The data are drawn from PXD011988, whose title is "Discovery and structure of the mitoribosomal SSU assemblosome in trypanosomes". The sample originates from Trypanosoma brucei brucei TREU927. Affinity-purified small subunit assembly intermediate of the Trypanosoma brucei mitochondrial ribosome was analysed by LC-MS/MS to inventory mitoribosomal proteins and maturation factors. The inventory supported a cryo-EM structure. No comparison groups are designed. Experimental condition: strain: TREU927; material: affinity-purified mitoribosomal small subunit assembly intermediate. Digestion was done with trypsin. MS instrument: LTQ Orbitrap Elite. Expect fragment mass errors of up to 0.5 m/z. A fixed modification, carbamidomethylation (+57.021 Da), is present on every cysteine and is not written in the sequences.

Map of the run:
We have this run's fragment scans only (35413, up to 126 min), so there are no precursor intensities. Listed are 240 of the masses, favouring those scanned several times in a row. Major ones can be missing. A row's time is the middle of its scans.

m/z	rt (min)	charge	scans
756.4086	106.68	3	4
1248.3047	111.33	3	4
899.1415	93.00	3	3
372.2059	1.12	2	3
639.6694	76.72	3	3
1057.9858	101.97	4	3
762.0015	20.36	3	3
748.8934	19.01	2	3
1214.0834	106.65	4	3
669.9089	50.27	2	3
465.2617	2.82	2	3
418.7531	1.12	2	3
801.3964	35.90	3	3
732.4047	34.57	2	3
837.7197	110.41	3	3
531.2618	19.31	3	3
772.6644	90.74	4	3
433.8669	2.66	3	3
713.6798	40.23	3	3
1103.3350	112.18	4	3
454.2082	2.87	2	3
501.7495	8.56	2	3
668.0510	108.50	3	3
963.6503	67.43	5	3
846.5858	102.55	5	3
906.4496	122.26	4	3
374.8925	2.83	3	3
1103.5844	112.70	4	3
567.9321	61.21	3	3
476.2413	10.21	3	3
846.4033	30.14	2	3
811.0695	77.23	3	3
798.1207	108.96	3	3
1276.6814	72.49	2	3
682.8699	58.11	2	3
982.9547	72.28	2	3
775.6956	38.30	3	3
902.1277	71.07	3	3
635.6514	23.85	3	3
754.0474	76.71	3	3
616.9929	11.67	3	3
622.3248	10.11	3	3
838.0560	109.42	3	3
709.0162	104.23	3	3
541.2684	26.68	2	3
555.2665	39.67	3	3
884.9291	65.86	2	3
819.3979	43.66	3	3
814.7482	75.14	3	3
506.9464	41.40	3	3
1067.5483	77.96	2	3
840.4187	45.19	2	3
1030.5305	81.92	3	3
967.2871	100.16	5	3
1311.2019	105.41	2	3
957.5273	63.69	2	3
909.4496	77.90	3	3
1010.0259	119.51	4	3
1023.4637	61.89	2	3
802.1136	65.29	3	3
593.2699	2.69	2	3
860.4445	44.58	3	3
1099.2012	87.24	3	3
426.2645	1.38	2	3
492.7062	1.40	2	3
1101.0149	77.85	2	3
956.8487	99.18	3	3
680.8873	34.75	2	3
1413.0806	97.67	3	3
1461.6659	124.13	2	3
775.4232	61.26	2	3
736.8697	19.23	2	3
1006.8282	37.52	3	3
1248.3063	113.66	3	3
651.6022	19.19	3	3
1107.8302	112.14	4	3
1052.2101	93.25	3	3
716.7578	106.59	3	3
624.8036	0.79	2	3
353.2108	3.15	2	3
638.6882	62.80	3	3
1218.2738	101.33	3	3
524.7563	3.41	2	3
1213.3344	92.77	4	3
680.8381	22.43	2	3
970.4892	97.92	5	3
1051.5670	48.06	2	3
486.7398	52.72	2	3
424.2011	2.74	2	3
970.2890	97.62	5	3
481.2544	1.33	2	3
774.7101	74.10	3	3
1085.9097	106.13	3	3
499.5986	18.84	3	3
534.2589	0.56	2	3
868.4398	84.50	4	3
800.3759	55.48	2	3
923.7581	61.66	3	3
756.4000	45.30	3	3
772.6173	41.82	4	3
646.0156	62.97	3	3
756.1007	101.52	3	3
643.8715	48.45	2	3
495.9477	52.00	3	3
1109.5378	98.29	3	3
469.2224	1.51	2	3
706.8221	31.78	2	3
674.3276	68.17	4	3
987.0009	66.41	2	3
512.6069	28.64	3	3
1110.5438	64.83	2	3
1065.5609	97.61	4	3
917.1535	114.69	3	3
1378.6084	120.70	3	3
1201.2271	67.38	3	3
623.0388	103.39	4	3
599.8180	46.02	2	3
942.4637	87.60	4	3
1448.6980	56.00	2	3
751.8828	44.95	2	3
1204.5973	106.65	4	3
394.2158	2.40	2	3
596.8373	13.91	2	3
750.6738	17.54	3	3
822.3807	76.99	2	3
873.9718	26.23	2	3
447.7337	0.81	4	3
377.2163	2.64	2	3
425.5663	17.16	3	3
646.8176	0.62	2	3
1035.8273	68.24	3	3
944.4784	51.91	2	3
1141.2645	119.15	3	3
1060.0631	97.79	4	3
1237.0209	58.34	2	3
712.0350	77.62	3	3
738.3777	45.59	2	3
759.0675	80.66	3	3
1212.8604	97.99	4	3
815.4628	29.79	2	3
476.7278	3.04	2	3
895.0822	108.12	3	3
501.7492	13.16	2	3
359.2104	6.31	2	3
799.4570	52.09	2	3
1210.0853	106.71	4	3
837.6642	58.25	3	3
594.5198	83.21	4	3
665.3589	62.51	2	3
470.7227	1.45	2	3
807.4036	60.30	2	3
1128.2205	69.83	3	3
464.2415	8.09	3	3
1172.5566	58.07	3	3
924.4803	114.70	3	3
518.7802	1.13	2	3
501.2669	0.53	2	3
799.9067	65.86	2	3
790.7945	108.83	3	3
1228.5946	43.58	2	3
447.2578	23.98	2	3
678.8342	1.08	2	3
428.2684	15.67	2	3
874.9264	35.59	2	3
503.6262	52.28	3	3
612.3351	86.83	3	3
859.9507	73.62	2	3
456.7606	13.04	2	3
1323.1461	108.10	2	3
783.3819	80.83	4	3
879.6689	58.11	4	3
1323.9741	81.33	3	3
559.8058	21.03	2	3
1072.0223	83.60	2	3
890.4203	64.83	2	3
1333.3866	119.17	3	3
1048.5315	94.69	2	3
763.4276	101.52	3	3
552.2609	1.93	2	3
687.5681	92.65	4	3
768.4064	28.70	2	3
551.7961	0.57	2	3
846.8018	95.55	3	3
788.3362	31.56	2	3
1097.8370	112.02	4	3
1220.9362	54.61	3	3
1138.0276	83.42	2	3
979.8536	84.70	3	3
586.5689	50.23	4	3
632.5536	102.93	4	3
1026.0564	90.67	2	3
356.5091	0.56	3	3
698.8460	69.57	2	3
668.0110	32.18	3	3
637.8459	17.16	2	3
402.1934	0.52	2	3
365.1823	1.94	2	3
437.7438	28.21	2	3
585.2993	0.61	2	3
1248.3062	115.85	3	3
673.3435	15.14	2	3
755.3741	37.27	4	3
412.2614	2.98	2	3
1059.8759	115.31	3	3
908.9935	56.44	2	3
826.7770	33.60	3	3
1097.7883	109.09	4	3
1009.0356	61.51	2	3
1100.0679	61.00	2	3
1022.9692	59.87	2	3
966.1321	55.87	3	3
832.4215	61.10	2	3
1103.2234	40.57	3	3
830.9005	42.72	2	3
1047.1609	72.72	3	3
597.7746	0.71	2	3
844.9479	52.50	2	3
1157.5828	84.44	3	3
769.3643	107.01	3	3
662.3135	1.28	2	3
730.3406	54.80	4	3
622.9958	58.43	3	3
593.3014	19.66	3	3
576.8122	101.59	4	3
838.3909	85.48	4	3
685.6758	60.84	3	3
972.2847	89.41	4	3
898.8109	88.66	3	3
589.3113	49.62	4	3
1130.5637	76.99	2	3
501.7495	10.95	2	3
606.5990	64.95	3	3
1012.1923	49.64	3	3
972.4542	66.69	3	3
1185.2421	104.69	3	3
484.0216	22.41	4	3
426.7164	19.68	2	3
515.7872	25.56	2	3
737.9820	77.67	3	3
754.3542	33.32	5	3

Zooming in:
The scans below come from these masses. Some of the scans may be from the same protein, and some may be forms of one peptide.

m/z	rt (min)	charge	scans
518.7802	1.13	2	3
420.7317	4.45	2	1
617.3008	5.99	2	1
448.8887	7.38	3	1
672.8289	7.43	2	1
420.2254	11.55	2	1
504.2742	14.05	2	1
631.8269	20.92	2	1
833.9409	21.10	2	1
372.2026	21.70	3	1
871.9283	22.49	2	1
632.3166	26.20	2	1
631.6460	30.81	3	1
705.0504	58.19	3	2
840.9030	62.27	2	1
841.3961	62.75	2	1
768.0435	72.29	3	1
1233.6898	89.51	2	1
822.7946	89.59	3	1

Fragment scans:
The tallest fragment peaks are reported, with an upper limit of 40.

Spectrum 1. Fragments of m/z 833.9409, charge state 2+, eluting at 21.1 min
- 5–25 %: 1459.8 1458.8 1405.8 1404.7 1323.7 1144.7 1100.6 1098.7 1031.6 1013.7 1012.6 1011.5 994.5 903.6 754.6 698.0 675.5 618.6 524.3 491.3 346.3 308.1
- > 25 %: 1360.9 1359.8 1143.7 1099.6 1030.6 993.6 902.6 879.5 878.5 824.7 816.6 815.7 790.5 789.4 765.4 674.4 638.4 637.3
Interpretation: AHVSEIQIN(deam)GGTIAQK - 0.98
Fragment matches:
346.3,y3
674.4,y7
789.4,y8
902.6,y9
1030.6,y10
1143.7,y11
1359.8,y13
1458.8,y14
308.1,b3
524.3,b5
637.3,b6
765.4,b7
878.5,b8
993.6,b9
1012.6,y10-H2O
824.7,precursor-H2O++
675.5,y7 isotope
790.5,y8 isotope
879.5,b8 isotope
994.5,b9 isotope
1031.6,y10 isotope
1144.7,y11 isotope
1360.9,y13 isotope
1459.8,y14 isotope

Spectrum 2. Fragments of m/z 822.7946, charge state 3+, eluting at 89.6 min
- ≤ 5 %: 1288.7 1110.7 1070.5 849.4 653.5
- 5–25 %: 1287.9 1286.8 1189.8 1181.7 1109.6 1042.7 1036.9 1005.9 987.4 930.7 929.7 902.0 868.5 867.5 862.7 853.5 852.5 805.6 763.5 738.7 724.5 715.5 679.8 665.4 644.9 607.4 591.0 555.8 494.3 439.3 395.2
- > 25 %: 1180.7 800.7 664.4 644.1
Interpretation: EVVEPVTILEAPPMVVVGIVGYR - 0.99
Fragment matches:
395.2,y3
494.3,y4
607.4,y5
664.4,y6
763.5,y7
862.7,y8
1189.8,y11
1286.8,y12
644.1,y12++
679.8,y13++
800.7,y15++
1005.9,y19++
653.5,b6
867.5,b8
1109.6,b10
1180.7,b11
591.0,b11++
852.5,b16++
902.0,b17++
987.4,b19++
1036.9,b20++
439.3,b4-H2O
849.4,b8-H2O
665.4,y6 isotope
868.5,b8 isotope
1181.7,b11 isotope
1287.9,y12 isotope

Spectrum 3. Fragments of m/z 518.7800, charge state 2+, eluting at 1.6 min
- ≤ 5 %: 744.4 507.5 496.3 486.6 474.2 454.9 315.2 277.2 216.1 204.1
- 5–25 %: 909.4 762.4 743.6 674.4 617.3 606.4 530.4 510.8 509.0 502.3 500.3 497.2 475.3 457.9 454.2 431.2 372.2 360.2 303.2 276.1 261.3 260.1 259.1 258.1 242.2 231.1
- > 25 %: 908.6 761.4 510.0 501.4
Interpretation: KFSGSVAANR - 0.99
Fragment matches:
360.2,y3
431.2,y4
530.4,y5
617.3,y6
674.4,y7
761.4,y8
908.6,y9
276.1,b2
606.4,b6
372.2,y8-H2O++
258.1,b2-H2O
259.1,b2-NH3
510.0,precursor-H2O++
510.8,precursor-NH3++
762.4,y8 isotope
909.4,y9 isotope

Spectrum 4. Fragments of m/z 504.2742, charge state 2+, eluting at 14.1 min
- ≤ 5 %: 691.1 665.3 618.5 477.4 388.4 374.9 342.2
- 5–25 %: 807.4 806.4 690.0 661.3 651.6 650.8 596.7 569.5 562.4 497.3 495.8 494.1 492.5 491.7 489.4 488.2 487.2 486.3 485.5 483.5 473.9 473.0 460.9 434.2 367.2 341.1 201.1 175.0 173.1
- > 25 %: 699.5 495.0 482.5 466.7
Interpretation: unassigned

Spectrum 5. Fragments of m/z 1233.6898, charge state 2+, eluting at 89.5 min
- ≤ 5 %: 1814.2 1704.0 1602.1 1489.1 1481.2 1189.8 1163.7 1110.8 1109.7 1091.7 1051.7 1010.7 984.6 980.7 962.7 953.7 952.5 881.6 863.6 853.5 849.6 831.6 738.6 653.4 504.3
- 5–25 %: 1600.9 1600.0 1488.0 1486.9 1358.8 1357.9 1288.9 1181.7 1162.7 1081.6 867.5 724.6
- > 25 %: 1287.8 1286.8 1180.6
The same neutral mass as scan 2, at another charge and at about the same time. Recurring here: that scan's b6, b8, b10, b11, y11 and y12.
Interpretation: EVVEPVTILEAPPMVVVGIVGYR - 0.90
Fragment matches:
1189.8,y11
1286.8,y12
1357.9,y13
1486.9,y14
1600.0,y15
1814.2,y17
653.4,b6
867.5,b8
980.7,b9
1109.7,b10
1180.6,b11
1704.0,b16
849.6,b8-H2O
962.7,b9-H2O
1091.7,b10-H2O
1162.7,b11-H2O
952.5,a9
1081.6,a10
1110.8,b10 isotope
1181.7,b11 isotope
1287.8,y12 isotope
1358.8,y13 isotope
1488.0,y14 isotope
1600.9,y15 isotope

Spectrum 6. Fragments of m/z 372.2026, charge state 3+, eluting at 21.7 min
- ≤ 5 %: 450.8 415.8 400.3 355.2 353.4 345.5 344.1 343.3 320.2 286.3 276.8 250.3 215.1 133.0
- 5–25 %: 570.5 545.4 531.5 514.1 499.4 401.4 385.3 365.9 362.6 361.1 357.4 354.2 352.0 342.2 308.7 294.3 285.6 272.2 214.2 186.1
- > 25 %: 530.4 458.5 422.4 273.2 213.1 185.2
Interpretation: RWGVACLPR - 0.99
Fragment matches:
272.2,y2
385.3,y3
545.4,y4
273.2,y4++
308.7,y5++
400.3,b3
499.4,b4
250.3,b4++
570.5,b5
285.6,b5++
422.4,b7++

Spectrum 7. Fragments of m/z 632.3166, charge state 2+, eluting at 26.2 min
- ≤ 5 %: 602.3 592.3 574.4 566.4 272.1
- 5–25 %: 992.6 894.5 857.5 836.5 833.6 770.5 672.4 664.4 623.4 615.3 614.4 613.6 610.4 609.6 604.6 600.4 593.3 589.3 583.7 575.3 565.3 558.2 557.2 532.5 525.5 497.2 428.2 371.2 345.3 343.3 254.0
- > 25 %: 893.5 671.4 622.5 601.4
Interpretation: FN(deam)GSSVPASAIGR - 0.80
Fragment matches:
345.3,y3
574.4,y6
671.4,y7
770.5,y8
857.5,y9
593.3,b6
557.2,y6-NH3
575.3,b6-H2O
565.3,a6
558.2,y6-NH3 isotope

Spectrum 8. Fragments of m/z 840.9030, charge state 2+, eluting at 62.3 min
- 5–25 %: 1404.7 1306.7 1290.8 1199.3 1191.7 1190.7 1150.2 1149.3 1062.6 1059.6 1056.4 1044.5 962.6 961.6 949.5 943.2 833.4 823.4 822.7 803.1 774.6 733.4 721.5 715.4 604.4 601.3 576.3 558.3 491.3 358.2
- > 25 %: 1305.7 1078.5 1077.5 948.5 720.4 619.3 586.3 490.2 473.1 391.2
Interpretation: EFVDIEDLTEVTDR - 0.99
Fragment matches:
391.2,y3
490.2,y4
619.3,y5
720.4,y6
833.4,y7
948.5,y8
1077.5,y9
1190.7,y10
1305.7,y11
1404.7,y12
491.3,b4
604.4,b5
733.4,b6
961.6,b8
1062.6,b9
1290.8,b11
601.3,y5-H2O
1059.6,y9-H2O
358.2,b3-H2O
586.3,b5-H2O
715.4,b6-H2O
1044.5,b9-H2O
576.3,a5
721.5,y6 isotope
949.5,y8 isotope
962.6,b8 isotope
1078.5,y9 isotope
1191.7,y10 isotope
1306.7,y11 isotope

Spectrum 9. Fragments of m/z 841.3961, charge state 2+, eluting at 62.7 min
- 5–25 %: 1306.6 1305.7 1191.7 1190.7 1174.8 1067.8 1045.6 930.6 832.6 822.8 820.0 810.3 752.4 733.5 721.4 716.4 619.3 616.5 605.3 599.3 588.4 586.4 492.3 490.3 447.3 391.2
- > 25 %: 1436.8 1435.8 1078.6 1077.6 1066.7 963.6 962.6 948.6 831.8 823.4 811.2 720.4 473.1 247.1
Interpretation: EFVDIEDLTEVTDR isolated at M+1 - 0.30
Fragment matches:
391.2,y3
490.3,y4
619.3,y5
720.4,y6
948.6,y8
1077.6,y9
1190.7,y10
1305.7,y11
733.5,b6
930.6,y8-H2O
586.4,b5-H2O
716.4,b6-NH3
831.8,precursor-H2O++
721.4,y6 isotope
1078.6,y9 isotope
1306.6,y11 isotope

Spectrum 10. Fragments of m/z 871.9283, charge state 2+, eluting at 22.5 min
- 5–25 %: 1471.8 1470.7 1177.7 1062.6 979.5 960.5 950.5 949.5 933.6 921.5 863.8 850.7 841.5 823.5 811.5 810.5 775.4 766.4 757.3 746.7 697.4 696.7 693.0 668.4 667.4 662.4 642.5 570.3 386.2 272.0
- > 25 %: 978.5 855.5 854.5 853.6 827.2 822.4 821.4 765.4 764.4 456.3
Interpretation: not identified

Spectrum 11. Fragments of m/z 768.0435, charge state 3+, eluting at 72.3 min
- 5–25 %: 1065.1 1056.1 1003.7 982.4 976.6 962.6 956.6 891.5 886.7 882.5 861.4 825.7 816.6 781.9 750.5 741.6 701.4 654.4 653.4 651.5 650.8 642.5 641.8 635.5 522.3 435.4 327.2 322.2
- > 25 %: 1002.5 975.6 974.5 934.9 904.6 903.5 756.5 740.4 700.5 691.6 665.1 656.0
Interpretation: CLAMHFTLPTQVYSMSLFR - 0.99
Fragment matches:
322.2,y2
435.4,y3
522.3,y4
653.4,y5
740.4,y6
903.5,y7
1002.5,y8
665.1,y11++
861.4,b7
974.5,b8
650.8,b11++
700.5,b12++
781.9,b13++
825.7,b14++
934.9,b16++
656.0,y11-H2O++
641.8,b11-H2O++
691.6,b12-H2O++
816.6,b14-H2O++
327.2,b3-H2O or y5++
741.6,y6 isotope
904.6,y7 isotope
975.6,b8 isotope
1003.7,y8 isotope

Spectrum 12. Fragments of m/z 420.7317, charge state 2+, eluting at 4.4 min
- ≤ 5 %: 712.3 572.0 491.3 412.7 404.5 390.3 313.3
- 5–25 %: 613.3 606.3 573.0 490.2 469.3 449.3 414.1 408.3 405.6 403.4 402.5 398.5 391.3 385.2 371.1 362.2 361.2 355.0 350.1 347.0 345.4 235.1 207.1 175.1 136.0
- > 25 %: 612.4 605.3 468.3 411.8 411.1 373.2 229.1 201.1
Interpretation: VEGSPPVR - 0.98
Fragment matches:
175.1,y1
468.3,y4
612.4,y6
229.1,b2
373.2,b4
201.1,a2
371.1,y3 or y7++
411.8,precursor-H2O++
469.3,y4 isotope
613.3,y6 isotope

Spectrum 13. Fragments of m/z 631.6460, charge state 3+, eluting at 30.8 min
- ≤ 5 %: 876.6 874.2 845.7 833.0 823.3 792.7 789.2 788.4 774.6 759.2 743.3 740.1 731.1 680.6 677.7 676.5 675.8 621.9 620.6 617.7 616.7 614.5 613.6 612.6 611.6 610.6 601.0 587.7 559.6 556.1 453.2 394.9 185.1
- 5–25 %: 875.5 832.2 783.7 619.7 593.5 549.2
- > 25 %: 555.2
Interpretation: DDPSQKPHLTSFMVYK - 0.99
Fragment matches:
875.5,y7
740.1,y12++
832.2,y14++
555.2,y14+++
593.5,y15+++
677.7,b12++
792.7,b14++
874.2,b15++
549.2,y14-H2O+++
876.6,y7 isotope

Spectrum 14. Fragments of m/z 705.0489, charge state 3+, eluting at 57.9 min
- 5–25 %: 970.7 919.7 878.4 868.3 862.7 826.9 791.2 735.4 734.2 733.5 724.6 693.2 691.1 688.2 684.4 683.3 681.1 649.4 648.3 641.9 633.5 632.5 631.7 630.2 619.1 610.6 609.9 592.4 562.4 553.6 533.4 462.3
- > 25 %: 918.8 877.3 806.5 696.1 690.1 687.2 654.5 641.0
Interpretation: LTDRLPAGIVSLAASDATWR - 0.90
Fragment matches:
462.3,y3
533.4,y4
648.3,y5
735.4,y6
562.4,b11++
619.1,b12++
654.5,b13++
690.1,b14++
733.5,b15++
791.2,b16++
826.9,b17++
806.5,y7 or b8-H2O
877.3,y8 or b18++
649.4,y5 isotope

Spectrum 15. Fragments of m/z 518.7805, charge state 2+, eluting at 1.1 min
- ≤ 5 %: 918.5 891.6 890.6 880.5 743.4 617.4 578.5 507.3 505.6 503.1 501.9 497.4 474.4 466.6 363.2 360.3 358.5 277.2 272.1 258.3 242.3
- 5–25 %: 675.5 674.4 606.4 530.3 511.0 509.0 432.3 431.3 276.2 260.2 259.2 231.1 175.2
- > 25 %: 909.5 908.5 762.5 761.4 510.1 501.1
Same precursor as scan 3. Recurring here: scan 3's b6, y3, y4, y5, y6, y7, y8 and y9.
Interpretation: KFSGSVAANR - 0.99
Fragment matches:
175.2,y1
360.3,y3
431.3,y4
530.3,y5
617.4,y6
674.4,y7
761.4,y8
908.5,y9
276.2,b2
363.2,b3
507.3,b5
606.4,b6
272.1,y2-NH3
743.4,y8-H2O
258.3,b2-H2O
259.2,b2-NH3
578.5,a6
510.1,precursor-H2O++
432.3,y4 isotope
675.5,y7 isotope
762.5,y8 isotope
909.5,y9 isotope

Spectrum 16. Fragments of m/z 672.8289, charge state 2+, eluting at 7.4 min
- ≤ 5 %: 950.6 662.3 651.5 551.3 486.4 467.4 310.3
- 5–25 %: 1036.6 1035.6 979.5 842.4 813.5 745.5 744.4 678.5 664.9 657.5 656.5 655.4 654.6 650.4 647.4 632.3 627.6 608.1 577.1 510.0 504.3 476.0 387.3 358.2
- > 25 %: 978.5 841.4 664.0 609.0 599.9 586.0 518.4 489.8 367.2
Interpretation: RVCYVYHGYK - 0.99
Fragment matches:
310.3,y2
367.2,y3
504.3,y4
678.5,b5
841.4,b6
978.5,b7
489.8,b7++
1035.6,b8
518.4,b8++
599.9,b9++
486.4,y4-H2O
551.3,a4
813.5,a6
950.6,a7
650.4,a5 or y5-NH3
664.0,precursor-H2O++
842.4,b6 isotope
979.5,b7 isotope
1036.6,b8 isotope

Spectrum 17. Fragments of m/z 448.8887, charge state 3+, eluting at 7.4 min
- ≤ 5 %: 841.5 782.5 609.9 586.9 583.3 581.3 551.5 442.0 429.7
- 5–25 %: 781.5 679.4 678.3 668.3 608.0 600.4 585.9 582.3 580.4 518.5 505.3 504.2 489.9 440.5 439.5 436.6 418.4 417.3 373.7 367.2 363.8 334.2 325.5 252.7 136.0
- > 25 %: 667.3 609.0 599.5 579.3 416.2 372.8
The same neutral mass as scan 16, at another charge and at about the same time. The peaks in common include that scan's b5, b6, b7++, b8++, y3 and y4.
Interpretation: RVCYVYHGYK - 0.99
Fragment matches:
367.2,y3
504.2,y4
252.7,y4++
667.3,y5
334.2,y5++
363.8,y8+++
416.2,b3
579.3,b4
678.3,b5
841.5,b6
489.9,b7++
518.5,b8++
136.0,Y immonium
417.3,b3 isotope
505.3,y4 isotope
580.4,b4 isotope
668.3,y5 isotope
679.4,b5 isotope

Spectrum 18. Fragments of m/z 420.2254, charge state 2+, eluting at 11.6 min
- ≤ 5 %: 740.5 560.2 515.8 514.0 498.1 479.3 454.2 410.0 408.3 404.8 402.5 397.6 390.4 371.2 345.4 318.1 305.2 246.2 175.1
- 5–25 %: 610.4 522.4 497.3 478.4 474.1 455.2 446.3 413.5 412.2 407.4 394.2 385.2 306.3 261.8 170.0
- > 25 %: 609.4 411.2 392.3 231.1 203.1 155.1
Interpretation: VMYTVAR - 0.99
Fragment matches:
175.1,y1
246.2,y2
345.4,y3
446.3,y4
609.4,y5
305.2,y5++
740.5,y6
231.1,b2
394.2,b3
203.1,a2
411.2,precursor-H2O++
610.4,y5 isotope

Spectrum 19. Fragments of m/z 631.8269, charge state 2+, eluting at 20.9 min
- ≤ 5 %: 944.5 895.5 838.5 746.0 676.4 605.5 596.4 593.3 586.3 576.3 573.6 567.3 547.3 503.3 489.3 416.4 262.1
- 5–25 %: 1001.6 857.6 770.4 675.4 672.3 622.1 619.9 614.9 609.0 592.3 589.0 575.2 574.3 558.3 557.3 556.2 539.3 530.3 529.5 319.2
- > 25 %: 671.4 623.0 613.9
Interpretation: FNGSSVPASAIGR - 0.99
Fragment matches:
416.4,y4
503.3,y5
671.4,y7
770.4,y8
857.6,y9
944.5,y10
1001.6,y11
262.1,b2
319.2,b3
592.3,b6
556.2,y6-H2O
557.3,y6-NH3
575.2,b6-NH3
574.3,y6 or b6-H2O
623.0,precursor-H2O++
576.3,b6-NH3 isotope
593.3,b6 isotope

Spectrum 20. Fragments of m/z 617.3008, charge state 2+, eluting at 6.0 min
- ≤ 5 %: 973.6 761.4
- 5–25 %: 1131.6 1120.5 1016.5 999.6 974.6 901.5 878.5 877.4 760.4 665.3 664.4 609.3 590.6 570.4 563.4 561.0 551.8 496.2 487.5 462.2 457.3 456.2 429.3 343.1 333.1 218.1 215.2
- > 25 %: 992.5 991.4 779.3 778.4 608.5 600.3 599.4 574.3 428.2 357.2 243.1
Interpretation: IENVNTTEDAK - 0.99
Fragment matches:
218.1,y2
333.1,y3
462.2,y4
563.4,y5
664.4,y6
778.4,y7
877.4,y8
991.4,y9
496.2,y9++
1120.5,y10
561.0,y10++
243.1,b2
357.2,b3
456.2,b4
570.4,b5
901.5,b8
1016.5,b9
760.4,y7-H2O
973.6,y9-H2O
974.6,y9-NH3
487.5,y9-H2O++
551.8,y10-H2O++
215.2,a2
428.2,a4
608.5,precursor-H2O++
457.3,b4 isotope
665.3,y6 isotope
779.3,y7 isotope
878.5,y8 isotope
992.5,y9 isotope

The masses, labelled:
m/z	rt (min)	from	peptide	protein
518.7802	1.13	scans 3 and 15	KFSGSVAANR	Tb04.1H19.150
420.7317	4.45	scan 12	VEGSPPVR	TRUD domain-containing protein (Q389B8)
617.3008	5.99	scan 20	IENVNTTEDAK	Tb04.1H19.150
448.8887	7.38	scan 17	RVCYVYHGYK	Tb04.1H19.150
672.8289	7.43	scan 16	RVCYVYHGYK	Tb04.1H19.150
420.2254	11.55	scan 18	VMYTVAR	Ribosomal protein L3, putative (Q581Q2)
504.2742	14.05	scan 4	not assigned	-
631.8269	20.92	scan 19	FNGSSVPASAIGR	Tb04.1H19.150
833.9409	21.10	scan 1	AHVSEIQIN(deam)GGTIAQK	Ribosomal protein L3, putative (Q581Q2)
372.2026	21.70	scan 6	RWGVACLPR	Ribosomal protein L3, putative (Q581Q2)
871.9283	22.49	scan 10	not assigned	-
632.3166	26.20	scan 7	FN(deam)GSSVPASAIGR (uncertain)	Tb04.1H19.150, if the peptide is right
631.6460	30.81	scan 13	DDPSQKPHLTSFMVYK	Ribosomal protein L3, putative (Q581Q2)
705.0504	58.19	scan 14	LTDRLPAGIVSLAASDATWR	TRUD domain-containing protein (Q389B8)
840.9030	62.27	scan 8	EFVDIEDLTEVTDR	TRUD domain-containing protein (Q389B8)
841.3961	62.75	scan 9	EFVDIEDLTEVTDR isolated at M+1 (only a guess)	TRUD domain-containing protein (Q389B8), if the peptide is right
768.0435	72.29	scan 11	CLAMHFTLPTQVYSMSLFR	TRUD domain-containing protein (Q389B8)
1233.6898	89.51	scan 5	EVVEPVTILEAPPMVVVGIVGYR	Ribosomal protein L3, putative (Q581Q2)
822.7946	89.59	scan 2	EVVEPVTILEAPPMVVVGIVGYR	Ribosomal protein L3, putative (Q581Q2)

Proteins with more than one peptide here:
- Scans 1, 2, 5, 6, 13 and 18: 5 peptides of Ribosomal protein L3, putative (Tb04.2L9.1330, Q581Q2). These scans cover residues 86-101, 122-144, 232-247, 288-296 and 316-322 of its 480 residues.
- Scans 3, 15, 16, 17, 19 and 20: 4 peptides of 60S ribosomal protein L35A, putative (Tb04.1H19.150, Q584G9). These scans cover residues 6-15, 63-73, 79-88 and 126-138 of its 149 residues. Scan 7 may belong here too.
- Scans 8, 11, 12 and 14: 4 peptides of TRUD domain-containing protein (Tb10.389.1490, Q389B8). These scans cover residues 679-698, 702-734 and 744-751 of its 792 residues. Scan 9 may belong here too.